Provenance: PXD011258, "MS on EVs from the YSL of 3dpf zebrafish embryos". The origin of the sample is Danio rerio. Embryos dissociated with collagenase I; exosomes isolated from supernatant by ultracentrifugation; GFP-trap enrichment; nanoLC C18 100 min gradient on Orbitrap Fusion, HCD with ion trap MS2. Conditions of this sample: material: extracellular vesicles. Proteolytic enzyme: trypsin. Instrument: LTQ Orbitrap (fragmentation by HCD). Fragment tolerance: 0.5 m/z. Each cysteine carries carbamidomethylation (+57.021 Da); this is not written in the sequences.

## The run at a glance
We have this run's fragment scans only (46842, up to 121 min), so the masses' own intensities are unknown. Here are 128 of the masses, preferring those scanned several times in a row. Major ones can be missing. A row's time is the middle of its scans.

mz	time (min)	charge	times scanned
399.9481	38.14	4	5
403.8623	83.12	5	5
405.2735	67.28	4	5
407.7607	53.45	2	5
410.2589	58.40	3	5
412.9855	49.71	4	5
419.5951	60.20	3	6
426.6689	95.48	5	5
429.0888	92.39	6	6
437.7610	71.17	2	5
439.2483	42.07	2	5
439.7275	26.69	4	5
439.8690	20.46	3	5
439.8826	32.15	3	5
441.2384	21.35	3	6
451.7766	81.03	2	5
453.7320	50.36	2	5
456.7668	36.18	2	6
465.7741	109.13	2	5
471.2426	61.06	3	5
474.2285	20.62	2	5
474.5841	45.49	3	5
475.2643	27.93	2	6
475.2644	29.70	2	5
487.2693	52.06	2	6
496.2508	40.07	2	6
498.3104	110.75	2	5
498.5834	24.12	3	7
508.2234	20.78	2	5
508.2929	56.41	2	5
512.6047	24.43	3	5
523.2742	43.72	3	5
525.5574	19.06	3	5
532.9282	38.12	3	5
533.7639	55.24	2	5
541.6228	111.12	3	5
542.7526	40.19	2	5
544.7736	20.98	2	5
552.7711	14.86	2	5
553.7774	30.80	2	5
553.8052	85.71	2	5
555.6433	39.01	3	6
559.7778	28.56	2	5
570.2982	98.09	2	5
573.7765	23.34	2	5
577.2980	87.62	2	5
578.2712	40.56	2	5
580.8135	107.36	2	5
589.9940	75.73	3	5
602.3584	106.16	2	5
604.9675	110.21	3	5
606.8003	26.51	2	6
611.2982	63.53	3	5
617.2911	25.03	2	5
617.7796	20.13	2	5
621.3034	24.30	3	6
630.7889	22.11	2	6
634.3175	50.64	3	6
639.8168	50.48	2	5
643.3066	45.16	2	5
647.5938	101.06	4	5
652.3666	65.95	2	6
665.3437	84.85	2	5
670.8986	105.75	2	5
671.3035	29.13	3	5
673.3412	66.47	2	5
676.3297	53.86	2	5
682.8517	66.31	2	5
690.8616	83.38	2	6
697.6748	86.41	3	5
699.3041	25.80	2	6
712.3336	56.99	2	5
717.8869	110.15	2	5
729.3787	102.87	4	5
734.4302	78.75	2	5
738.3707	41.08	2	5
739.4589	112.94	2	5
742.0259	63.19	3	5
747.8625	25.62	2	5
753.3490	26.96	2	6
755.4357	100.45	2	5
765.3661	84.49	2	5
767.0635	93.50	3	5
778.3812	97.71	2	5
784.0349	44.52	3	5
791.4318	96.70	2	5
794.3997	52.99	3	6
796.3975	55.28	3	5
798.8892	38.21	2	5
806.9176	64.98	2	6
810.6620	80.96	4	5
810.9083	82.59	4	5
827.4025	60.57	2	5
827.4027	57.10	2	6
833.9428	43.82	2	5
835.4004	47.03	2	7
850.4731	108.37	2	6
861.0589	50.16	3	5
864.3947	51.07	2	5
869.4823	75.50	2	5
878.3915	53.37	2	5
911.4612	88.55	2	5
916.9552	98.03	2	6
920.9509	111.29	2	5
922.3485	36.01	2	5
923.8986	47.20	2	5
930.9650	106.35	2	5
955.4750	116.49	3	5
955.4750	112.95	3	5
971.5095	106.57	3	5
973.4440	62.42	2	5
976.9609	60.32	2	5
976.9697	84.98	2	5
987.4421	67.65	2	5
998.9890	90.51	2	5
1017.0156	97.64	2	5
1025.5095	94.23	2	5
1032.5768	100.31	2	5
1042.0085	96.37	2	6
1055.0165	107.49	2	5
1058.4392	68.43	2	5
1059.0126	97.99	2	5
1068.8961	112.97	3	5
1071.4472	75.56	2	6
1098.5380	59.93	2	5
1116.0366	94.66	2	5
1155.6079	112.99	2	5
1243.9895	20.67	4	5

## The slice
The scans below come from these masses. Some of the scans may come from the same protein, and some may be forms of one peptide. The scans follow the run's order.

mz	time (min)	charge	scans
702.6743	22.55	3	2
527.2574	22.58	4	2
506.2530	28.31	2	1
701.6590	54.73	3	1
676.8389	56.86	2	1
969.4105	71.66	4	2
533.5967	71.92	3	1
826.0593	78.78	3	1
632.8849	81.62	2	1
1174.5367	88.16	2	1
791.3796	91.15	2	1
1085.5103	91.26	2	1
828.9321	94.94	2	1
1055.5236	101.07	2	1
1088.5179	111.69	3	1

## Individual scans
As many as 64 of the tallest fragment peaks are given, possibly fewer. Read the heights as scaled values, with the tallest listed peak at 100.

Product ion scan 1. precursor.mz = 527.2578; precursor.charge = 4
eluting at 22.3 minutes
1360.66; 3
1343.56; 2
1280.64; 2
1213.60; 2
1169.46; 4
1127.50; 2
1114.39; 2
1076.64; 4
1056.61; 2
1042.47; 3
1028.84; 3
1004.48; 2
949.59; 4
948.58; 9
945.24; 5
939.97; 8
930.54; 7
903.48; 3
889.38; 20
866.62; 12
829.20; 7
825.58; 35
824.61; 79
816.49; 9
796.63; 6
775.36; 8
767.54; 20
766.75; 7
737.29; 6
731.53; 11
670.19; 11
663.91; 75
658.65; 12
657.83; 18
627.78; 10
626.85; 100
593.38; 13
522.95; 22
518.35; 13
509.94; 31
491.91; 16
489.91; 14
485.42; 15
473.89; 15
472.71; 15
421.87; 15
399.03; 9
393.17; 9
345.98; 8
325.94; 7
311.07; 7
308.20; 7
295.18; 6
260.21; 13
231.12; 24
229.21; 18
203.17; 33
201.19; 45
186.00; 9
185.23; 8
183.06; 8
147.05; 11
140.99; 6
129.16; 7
Proposed sequence: VETEDAEQKETAEKEEIK
P(correct): 0.99
From: Protein GPR108 (gpr108, A0AC58G554)
Peak assignments: 147.05 (y1), 260.21 (y2), 518.35 (y4), 775.36 (y6), 1076.64 (y9), 731.53 (y12++), 824.61 (y14++), 889.38 (y15++), 593.38 (y15+++), 626.85 (y16+++), 229.21 (b2), 129.16 (y1-H2O), 663.91 (y17-H2O+++), 201.19 (a2), 522.95 (parent-H2O++++)

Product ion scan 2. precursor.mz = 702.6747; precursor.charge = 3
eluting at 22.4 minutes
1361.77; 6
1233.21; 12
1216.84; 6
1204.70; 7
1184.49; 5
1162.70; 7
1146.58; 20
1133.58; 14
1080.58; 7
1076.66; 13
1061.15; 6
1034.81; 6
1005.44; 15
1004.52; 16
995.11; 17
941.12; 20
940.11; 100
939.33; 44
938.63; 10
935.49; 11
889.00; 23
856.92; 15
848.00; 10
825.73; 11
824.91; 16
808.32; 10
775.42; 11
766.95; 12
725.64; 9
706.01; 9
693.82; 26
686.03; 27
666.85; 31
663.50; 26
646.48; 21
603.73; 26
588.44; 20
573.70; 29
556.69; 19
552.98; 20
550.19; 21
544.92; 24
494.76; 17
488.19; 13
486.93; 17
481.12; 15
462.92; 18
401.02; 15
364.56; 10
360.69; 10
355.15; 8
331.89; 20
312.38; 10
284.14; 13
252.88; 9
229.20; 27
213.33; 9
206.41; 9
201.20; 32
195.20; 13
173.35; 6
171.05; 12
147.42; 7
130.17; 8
The same neutral mass as scan 1, at another charge and at about the same time. Recurring here: scan 1's b2, y6, y9, y14++ and y15++.
Proposed sequence: VETEDAEQKETAEKEEIK
P(correct): 0.99
From: Protein GPR108 (gpr108, A0AC58G554)
Peak assignments: 195.20 (y3++), 646.48 (y5), 775.42 (y6), 1076.66 (y9), 1204.70 (y10), 488.19 (y12+++), 766.95 (y13++), 824.91 (y14++), 550.19 (y14+++), 889.00 (y15++), 939.33 (y16++), 229.20 (b2), 130.17 (y1-NH3), 995.11 (y17-H2O++), 201.20 (a2)

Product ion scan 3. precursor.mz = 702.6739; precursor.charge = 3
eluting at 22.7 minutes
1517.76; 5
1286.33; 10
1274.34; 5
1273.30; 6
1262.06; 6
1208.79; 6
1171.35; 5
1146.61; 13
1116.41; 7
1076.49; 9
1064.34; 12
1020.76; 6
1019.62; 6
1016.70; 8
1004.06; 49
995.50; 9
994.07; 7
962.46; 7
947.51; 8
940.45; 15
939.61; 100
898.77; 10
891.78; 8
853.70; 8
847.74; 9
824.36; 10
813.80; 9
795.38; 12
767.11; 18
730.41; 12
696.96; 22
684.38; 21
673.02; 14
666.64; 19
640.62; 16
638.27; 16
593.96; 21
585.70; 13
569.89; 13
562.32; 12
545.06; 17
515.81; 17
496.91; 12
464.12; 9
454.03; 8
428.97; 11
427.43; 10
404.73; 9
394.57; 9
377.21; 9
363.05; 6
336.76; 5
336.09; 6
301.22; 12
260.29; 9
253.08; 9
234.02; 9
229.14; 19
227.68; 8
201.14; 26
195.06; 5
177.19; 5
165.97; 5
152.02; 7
Same neutral mass as scan 1, in a different charge state and at about the same time. Shared peaks include scan 1's b2, y2, y9 and y14++.
Proposed sequence: VETEDAEQKETAEKEEIK
P(correct): 0.99
From: Protein GPR108 (gpr108, A0AC58G554)
Peak assignments: 260.29 (y2), 195.06 (y3++), 947.51 (y8), 1076.49 (y9), 767.11 (y13++), 824.36 (y14++), 939.61 (y16++), 1004.06 (y17++), 229.14 (b2), 515.81 (b9++), 593.96 (y10-H2O++), 201.14 (a2), 666.64 (b12++ or y11++), 696.96 (parent-H2O+++)

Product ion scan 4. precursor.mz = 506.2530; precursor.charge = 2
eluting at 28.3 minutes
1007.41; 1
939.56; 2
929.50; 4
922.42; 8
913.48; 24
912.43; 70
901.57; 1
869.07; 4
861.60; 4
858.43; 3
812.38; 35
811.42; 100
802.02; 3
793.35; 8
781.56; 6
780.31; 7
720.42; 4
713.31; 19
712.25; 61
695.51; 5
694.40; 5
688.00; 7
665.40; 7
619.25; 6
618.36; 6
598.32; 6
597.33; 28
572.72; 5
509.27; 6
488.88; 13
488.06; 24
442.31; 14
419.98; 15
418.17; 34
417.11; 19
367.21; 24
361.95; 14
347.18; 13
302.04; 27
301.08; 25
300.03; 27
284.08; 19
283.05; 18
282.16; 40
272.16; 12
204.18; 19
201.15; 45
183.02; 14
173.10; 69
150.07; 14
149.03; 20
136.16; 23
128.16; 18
Proposed sequence: VTVDTEYGK
P(correct): 0.99
From: Slow myosin heavy chain 1 isoform X1 (smyhc1, A0ACD6B7H9)
Peak assignments: 204.18 (y2), 367.21 (y3), 597.33 (y5), 712.25 (y6), 811.42 (y7), 912.43 (y8), 201.15 (b2), 694.40 (y6-H2O), 793.35 (y7-H2O), 183.02 (b2-H2O), 282.16 (b3-H2O), 173.10 (a2), 272.16 (a3), 780.31 (a7), 136.16 (imm(Y)), 598.32 (y5 iso1), 713.31 (y6 iso1), 812.38 (y7 iso1), 913.48 (y8 iso1)

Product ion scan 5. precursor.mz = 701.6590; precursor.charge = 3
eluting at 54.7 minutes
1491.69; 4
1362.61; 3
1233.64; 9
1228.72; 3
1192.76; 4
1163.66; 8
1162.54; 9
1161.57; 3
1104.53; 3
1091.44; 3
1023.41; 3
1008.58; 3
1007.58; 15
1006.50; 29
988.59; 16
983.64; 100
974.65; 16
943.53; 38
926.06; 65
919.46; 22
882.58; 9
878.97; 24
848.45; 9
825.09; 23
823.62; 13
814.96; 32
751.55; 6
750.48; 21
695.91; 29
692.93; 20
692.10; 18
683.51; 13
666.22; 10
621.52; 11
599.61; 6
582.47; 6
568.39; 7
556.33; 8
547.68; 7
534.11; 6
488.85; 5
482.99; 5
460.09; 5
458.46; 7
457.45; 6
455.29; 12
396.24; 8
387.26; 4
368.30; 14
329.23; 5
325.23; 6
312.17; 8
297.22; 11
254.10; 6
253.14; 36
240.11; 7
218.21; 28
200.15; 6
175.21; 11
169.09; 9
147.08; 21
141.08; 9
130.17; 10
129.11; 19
Proposed sequence: HDSDLLREQFEEEQEAK
P(correct): 0.99
From: Slow myosin heavy chain 1 isoform X1 (smyhc1, A0ACD6B7H9)
Peak assignments: 147.08 (y1), 218.21 (y2), 825.09 (y13++), 882.58 (y14++), 926.06 (y15++), 983.64 (y16++), 253.14 (b2), 455.29 (b4), 568.39 (b5), 547.68 (b9++), 621.52 (b10++), 750.48 (b12++), 814.96 (b13++), 878.97 (b14++), 943.53 (b15++), 129.11 (y1-H2O), 200.15 (y2-H2O), 329.23 (y3-H2O), 974.65 (y16-H2O++), 312.17 (a3), 695.91 (parent-H2O+++)

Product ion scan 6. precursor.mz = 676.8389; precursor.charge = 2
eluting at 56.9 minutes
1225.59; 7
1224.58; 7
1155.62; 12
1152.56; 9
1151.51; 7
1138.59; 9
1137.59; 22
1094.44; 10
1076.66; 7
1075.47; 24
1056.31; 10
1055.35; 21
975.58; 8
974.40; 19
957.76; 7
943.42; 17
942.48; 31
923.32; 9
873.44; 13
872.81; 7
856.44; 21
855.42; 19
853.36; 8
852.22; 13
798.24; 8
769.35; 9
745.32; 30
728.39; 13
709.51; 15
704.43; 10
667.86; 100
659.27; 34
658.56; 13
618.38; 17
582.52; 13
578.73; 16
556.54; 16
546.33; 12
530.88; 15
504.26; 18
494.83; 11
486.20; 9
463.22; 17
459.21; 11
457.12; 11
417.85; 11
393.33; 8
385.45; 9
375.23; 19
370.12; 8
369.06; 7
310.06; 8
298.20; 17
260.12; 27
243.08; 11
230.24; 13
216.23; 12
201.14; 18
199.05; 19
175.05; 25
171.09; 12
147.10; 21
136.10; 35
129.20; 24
Proposed sequence: QSYTQQIEDLK
P(correct): 0.99
From: Slow myosin heavy chain 1 isoform X1 (smyhc1, A0ACD6B7H9)
Peak assignments: 147.10 (y1), 260.12 (y2), 375.23 (y3), 504.26 (y4), 745.32 (y6), 873.44 (y7), 974.40 (y8), 1137.59 (y9), 1224.58 (y10), 216.23 (b2), 486.20 (y4-H2O), 728.39 (y6-NH3), 855.42 (y7-H2O), 856.44 (y7-NH3), 199.05 (b2-NH3), 463.22 (b4-NH3), 1075.47 (b9-H2O), 667.86 (parent-H2O++), 136.10 (imm(Y)), 975.58 (y8 iso1), 1076.66 (b9-H2O iso1), 1138.59 (y9 iso1), 1225.59 (y10 iso1)

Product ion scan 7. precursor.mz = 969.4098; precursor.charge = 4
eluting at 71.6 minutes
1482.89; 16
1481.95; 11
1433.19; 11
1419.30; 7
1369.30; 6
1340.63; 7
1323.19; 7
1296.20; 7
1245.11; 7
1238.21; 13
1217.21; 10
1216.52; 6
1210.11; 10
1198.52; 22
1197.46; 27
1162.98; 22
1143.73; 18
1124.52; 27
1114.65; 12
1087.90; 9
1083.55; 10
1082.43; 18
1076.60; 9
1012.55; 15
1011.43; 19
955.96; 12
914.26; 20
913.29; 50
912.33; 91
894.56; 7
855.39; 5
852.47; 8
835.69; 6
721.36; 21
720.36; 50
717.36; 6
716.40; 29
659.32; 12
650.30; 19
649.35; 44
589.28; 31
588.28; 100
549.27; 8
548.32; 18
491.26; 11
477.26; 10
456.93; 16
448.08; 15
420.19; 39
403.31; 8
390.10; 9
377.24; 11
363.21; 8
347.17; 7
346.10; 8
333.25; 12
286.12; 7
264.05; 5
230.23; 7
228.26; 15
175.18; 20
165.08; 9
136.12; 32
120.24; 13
Proposed sequence: no reliable match

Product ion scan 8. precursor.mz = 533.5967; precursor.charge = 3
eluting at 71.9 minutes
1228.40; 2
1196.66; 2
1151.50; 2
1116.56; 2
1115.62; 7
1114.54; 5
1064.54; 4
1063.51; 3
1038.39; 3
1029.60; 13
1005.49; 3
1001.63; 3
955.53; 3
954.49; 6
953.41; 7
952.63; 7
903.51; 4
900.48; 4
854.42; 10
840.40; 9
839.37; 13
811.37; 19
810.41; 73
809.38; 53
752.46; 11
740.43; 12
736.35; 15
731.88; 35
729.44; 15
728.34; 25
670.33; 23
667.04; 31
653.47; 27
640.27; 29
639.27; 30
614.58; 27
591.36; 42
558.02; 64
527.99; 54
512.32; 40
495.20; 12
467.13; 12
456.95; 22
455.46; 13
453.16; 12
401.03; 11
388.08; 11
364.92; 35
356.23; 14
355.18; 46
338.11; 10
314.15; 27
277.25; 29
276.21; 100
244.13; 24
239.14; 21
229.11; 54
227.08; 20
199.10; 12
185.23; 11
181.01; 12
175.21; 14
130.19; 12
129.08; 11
Proposed sequence: QDQLSDALHSLDTR
P(correct): 0.99
From: Cytoskeleton-associated protein 4 (ckap4, Q6NW47)
Peak assignments: 175.21 (y1), 276.21 (y2), 591.36 (y5), 728.34 (y6), 364.92 (y6++), 456.95 (y8++), 1114.54 (y10), 558.02 (y10++), 614.58 (y11++), 736.35 (y13++), 244.13 (b2), 227.08 (b2-NH3), 355.18 (b3-NH3), 467.13 (b4-H2O), 670.33 (b6-NH3), 740.43 (b7-H2O), 653.47 (b12-H2O++), 527.99 (parent-H2O+++), 356.23 (b3-NH3 iso1), 729.44 (y6 iso1)

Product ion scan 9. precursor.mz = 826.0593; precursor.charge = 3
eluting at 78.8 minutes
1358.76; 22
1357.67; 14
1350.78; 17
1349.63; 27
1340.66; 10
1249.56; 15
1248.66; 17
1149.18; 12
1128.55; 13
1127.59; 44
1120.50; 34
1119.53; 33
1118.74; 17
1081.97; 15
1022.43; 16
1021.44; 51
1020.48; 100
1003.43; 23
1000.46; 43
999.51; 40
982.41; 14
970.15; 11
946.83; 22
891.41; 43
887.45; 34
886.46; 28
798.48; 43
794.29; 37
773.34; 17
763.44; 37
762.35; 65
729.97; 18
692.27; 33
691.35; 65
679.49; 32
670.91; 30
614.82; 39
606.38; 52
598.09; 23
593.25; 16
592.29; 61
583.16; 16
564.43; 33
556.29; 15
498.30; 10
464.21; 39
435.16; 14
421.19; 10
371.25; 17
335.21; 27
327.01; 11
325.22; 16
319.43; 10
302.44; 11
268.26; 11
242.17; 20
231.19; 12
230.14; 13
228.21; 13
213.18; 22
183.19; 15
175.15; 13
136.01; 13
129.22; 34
Proposed sequence: KLEGDNTQLQTEVEEAVQECR
P(correct): 0.99
From: Slow myosin heavy chain 1 isoform X1 (smyhc1, A0ACD6B7H9)
Peak assignments: 175.15 (y1), 335.21 (y2), 464.21 (y3), 592.29 (y4), 691.35 (y5), 762.35 (y6), 891.41 (y7), 1020.48 (y8), 1119.53 (y9), 1248.66 (y10), 1349.63 (y11), 242.17 (b2), 371.25 (b3), 886.46 (b8), 999.51 (b9), 1127.59 (b10), 564.43 (b10++), 614.82 (b11++), 1357.67 (b12), 679.49 (b12++), 1003.43 (y8-NH3), 982.41 (b9-NH3), 1340.66 (b12-NH3), 593.25 (y4 iso1), 692.27 (y5 iso1), 763.44 (y6 iso1), 1021.44 (y8 iso1), 1128.55 (b10 iso1), 1249.56 (y10 iso1), 1350.78 (y11 iso1)

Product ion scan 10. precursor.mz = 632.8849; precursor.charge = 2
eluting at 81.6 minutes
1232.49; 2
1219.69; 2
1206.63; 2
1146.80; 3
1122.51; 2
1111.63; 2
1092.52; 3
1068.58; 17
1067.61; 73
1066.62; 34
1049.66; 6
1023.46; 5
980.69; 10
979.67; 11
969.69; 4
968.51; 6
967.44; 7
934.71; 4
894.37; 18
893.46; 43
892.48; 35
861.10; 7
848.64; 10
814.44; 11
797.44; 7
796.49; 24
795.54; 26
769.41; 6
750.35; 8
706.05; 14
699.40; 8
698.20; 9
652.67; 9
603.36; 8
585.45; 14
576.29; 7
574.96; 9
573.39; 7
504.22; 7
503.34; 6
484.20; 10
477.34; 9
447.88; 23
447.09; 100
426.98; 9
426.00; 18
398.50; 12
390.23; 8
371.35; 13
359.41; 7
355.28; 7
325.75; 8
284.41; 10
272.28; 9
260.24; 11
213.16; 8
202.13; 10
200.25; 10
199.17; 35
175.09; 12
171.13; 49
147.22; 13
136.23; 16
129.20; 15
Proposed sequence: VVSSPPITLPVR
P(correct): 0.99
From: Dyslexia-associated protein KIAA0319-like protein homolog isoform X1 (kiaa0319l, A0AB32TA74)
Peak assignments: 175.09 (y1), 371.35 (y3), 484.20 (y4), 585.45 (y5), 795.54 (y7), 398.50 (y7++), 892.48 (y8), 447.09 (y8++), 979.67 (y9), 1066.62 (y10), 199.17 (b2), 1049.66 (y10-NH3), 355.28 (b4-H2O), 171.13 (a2)

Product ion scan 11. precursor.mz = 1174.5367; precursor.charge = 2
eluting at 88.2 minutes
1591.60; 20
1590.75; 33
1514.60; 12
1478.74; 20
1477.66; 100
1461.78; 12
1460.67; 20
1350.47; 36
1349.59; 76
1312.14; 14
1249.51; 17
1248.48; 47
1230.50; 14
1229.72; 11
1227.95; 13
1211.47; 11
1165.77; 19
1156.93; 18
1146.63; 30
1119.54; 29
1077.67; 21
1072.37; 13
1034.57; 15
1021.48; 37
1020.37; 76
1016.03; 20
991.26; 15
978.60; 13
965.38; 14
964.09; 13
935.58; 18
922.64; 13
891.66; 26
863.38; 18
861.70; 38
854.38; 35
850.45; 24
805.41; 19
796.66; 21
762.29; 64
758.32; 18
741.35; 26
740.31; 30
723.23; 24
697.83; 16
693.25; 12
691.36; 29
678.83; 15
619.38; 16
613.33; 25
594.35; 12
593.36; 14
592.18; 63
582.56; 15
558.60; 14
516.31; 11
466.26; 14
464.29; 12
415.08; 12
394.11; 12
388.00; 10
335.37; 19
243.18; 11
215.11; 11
Relative to scan 9, this peptide measures about 128.10 Da lighter. Shared peaks include scan 9's y3, y4, y5, y6, y8, y9, y10 and y11. Shifted by that mass: that scan's b3 to 243.18 (b2 here), b8 to 758.32 (b7 here), b12 to 1229.72 (b11 here).
Proposed sequence: LEGDNTQLQTEVEEAVQECR
P(correct): 0.99
From: Slow myosin heavy chain 1 isoform X1 (smyhc1, A0ACD6B7H9)
Peak assignments: 335.37 (y2), 464.29 (y3), 592.18 (y4), 691.36 (y5), 762.29 (y6), 1020.37 (y8), 1119.54 (y9), 1248.48 (y10), 1349.59 (y11), 1477.66 (y12), 1590.75 (y13), 243.18 (b2), 415.08 (b4), 758.32 (b7), 1229.72 (b11), 1230.50 (y10-H2O), 1460.67 (y12-NH3), 613.33 (b6-NH3), 740.31 (b7-H2O), 854.38 (b8-NH3), 1211.47 (b11-H2O), 215.11 (a2), 1165.77 (parent-H2O++), 593.36 (y4 iso1), 1021.48 (y8 iso1), 1249.51 (y10 iso1), 1350.47 (y11 iso1), 1461.78 (y12-NH3 iso1), 1478.74 (y12 iso1), 1591.60 (y13 iso1)

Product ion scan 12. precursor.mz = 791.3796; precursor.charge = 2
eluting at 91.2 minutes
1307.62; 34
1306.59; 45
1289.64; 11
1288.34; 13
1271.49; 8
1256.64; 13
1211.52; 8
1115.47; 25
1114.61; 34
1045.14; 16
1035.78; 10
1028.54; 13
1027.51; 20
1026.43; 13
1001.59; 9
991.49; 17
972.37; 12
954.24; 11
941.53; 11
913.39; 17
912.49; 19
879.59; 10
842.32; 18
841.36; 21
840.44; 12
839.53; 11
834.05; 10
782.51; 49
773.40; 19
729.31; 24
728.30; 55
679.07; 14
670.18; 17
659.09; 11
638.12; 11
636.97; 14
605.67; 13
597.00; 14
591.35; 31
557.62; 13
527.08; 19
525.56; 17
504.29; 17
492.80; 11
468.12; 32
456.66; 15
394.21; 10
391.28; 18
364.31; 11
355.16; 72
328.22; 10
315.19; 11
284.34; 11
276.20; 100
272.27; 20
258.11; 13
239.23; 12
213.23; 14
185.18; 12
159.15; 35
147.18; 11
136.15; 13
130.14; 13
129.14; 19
Compared with scan 8, this peptide measures about 17.02 Da lighter. Recurring here: that scan's y2, y5, y6 and y10.
Proposed sequence: [Gln->pyro-Glu]-QDQLSDALHSLDTR
P(correct): 0.99
From: Cytoskeleton-associated protein 4 (ckap4, Q6NW47)
Peak assignments: 276.20 (y2), 391.28 (y3), 504.29 (y4), 591.35 (y5), 728.30 (y6), 841.36 (y7), 912.49 (y8), 1027.51 (y9), 1114.61 (y10), 355.16 (b3), 468.12 (b4), 670.18 (b6), 991.49 (b9), 1306.59 (b12), 1289.64 (b12-NH3), 782.51 (parent-H2O++), 729.31 (y6 iso1), 1028.54 (y9 iso1), 1115.47 (y10 iso1), 1307.62 (b12 iso1)

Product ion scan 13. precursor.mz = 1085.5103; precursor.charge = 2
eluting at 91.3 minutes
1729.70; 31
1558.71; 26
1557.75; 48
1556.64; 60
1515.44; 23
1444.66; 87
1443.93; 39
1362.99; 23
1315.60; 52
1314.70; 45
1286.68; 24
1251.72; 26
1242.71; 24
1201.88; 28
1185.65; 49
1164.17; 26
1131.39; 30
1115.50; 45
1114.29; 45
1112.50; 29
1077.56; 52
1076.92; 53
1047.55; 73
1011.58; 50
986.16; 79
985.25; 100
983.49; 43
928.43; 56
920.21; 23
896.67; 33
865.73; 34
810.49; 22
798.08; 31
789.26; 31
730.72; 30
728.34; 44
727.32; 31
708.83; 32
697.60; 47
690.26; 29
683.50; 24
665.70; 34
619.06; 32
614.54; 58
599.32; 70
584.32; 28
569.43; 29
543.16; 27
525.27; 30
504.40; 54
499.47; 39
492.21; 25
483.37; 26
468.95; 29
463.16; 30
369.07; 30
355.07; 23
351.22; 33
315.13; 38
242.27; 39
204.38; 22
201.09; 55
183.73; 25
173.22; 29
Proposed sequence: AEIQTALEEAEGSLEHEEGK
P(correct): 0.99
From: Slow myosin heavy chain 1 isoform X1 (smyhc1, A0ACD6B7H9)
Peak assignments: 204.38 (y2), 599.32 (y5), 728.34 (y6), 928.43 (y8), 1114.29 (y10), 1185.65 (y11), 1314.70 (y12), 1443.93 (y13), 1556.64 (y14), 201.09 (b2), 543.16 (b5), 614.54 (b6), 727.32 (b7), 1242.71 (b12), 584.32 (y11-H2O++), 525.27 (b5-H2O), 173.22 (a2), 1076.92 (parent-H2O++), 1557.75 (y14 iso1)

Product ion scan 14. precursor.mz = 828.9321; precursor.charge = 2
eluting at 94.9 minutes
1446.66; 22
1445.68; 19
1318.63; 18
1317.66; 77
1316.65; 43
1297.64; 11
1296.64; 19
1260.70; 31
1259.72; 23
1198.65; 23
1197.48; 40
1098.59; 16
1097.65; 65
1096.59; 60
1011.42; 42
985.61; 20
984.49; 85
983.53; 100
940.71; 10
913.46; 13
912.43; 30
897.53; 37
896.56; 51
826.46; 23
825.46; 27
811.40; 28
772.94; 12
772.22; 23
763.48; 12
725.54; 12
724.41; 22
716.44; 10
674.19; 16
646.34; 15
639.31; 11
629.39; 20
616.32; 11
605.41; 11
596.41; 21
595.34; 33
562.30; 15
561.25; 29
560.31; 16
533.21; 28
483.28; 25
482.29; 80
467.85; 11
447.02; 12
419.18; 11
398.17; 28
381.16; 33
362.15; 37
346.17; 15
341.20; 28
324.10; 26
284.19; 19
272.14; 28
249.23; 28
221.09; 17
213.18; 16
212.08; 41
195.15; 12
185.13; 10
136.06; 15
Proposed sequence: NPEGYLSATEIPLPR
P(correct): 0.99
From: Protein GPR108 (gpr108, A0AC58G554)
Peak assignments: 272.14 (y2), 482.29 (y4), 595.34 (y5), 724.41 (y6), 825.46 (y7), 896.56 (y8), 983.53 (y9), 1096.59 (y10), 1259.72 (y11), 1316.65 (y12), 1445.68 (y13), 212.08 (b2), 341.20 (b3), 398.17 (b4), 561.25 (b5), 674.19 (b6), 195.15 (b2-NH3), 324.10 (b3-NH3), 381.16 (b4-NH3), 533.21 (a5), 646.34 (a6), 136.06 (imm(Y)), 483.28 (y4 iso1), 725.54 (y6 iso1), 897.53 (y8 iso1)

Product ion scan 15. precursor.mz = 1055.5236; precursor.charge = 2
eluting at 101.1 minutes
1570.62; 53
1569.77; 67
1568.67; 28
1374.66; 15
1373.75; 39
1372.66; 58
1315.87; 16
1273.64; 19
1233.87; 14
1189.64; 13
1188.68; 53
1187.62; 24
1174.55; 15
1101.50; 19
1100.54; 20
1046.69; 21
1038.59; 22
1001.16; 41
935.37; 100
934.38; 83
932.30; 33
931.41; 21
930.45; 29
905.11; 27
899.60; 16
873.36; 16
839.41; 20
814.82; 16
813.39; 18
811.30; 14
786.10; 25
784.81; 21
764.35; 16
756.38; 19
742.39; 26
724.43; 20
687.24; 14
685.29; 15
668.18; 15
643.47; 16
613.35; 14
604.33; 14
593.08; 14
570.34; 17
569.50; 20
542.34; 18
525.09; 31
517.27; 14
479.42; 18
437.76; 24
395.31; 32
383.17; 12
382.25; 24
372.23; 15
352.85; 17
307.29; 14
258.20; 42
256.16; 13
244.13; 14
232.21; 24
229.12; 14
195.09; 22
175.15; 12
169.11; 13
Proposed sequence: AADLGNPVGQSGLGMAYLYGR
P(correct): 0.99
From: Protein sel-1 homolog 1 (sel1l, Q5RIK6)
Peak assignments: 175.15 (y1), 232.21 (y2), 395.31 (y3), 742.39 (y6), 873.36 (y7), 930.45 (y8), 1100.54 (y10), 1187.62 (y11), 1372.66 (y13), 1568.67 (y15), 258.20 (b3), 542.34 (b6), 724.43 (y6-H2O), 1046.69 (parent-H2O++), 931.41 (y8 iso1), 1373.75 (y13 iso1)

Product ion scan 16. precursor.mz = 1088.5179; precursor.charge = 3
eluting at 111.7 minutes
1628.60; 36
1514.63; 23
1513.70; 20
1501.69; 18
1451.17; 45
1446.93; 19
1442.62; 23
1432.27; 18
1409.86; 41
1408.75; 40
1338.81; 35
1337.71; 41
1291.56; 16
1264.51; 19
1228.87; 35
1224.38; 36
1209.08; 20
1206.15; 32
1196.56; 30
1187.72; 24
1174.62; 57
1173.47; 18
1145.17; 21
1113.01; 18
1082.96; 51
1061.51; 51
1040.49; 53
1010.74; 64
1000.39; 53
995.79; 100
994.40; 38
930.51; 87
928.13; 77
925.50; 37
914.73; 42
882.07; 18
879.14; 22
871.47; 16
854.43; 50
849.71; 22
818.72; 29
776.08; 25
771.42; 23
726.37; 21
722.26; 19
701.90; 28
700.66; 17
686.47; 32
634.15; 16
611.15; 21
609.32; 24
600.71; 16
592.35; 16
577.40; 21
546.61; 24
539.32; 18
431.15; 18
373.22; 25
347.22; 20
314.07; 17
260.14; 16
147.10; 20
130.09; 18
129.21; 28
Proposed sequence: [Gln->pyro-Glu]-QREEQAEADGTEDADKVAYLMGLNSADLIK
P(correct): 0.99
From: Slow myosin heavy chain 1 isoform X1 (smyhc1, A0ACD6B7H9)
Peak assignments: 147.10 (y1), 260.14 (y2), 373.22 (y3), 930.51 (y9), 1061.51 (y10), 1174.62 (y11), 1337.71 (y12), 1408.75 (y13), 818.72 (y15++), 1113.01 (y21++), 854.43 (b7), 925.50 (b8), 1040.49 (b9), 1442.62 (b13), 722.26 (b13++), 1513.70 (b14), 1628.60 (b15), 879.14 (b16++), 928.13 (b17++), 1338.81 (y12 iso1), 1409.86 (y13 iso1), 1514.63 (b14 iso1)

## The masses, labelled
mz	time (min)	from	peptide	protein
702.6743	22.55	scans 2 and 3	VETEDAEQKETAEKEEIK	gpr108
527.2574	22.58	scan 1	VETEDAEQKETAEKEEIK	gpr108
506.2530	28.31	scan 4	VTVDTEYGK	smyhc1
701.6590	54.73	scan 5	HDSDLLREQFEEEQEAK	smyhc1
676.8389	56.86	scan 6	QSYTQQIEDLK	smyhc1
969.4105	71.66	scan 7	unknown	-
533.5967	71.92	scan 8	QDQLSDALHSLDTR	ckap4
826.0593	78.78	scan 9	KLEGDNTQLQTEVEEAVQECR	smyhc1
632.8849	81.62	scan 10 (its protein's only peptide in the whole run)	VVSSPPITLPVR	Dyslexia-associated protein KIAA0319-like protein homolog isoform X1 (A0AB32TA74) (rests on one peptide)
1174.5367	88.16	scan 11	LEGDNTQLQTEVEEAVQECR	smyhc1
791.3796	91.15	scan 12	[Gln->pyro-Glu]-QDQLSDALHSLDTR	ckap4
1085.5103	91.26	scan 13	AEIQTALEEAEGSLEHEEGK	smyhc1
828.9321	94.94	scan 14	NPEGYLSATEIPLPR	gpr108
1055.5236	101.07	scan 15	AADLGNPVGQSGLGMAYLYGR	sel1l
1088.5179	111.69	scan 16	[Gln->pyro-Glu]-QREEQAEADGTEDADKVAYLMGLNSADLIK	smyhc1

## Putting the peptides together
- Scans 1, 2, 3 and 14: 2 peptides of Protein GPR108 (gpr108, A0AC58G554). These scans cover residues 153-170 and 244-258 of its 543 residues.
- Scans 4, 5, 6, 9, 11, 13 and 16: 7 peptides of Slow myosin heavy chain 1 isoform X1 (smyhc1, A0ACD6B7H9). These scans cover residues 59-67, 367-396, 1308-1318, 1340-1356, 1540-1559 and 1731-1751 of its 1938 residues.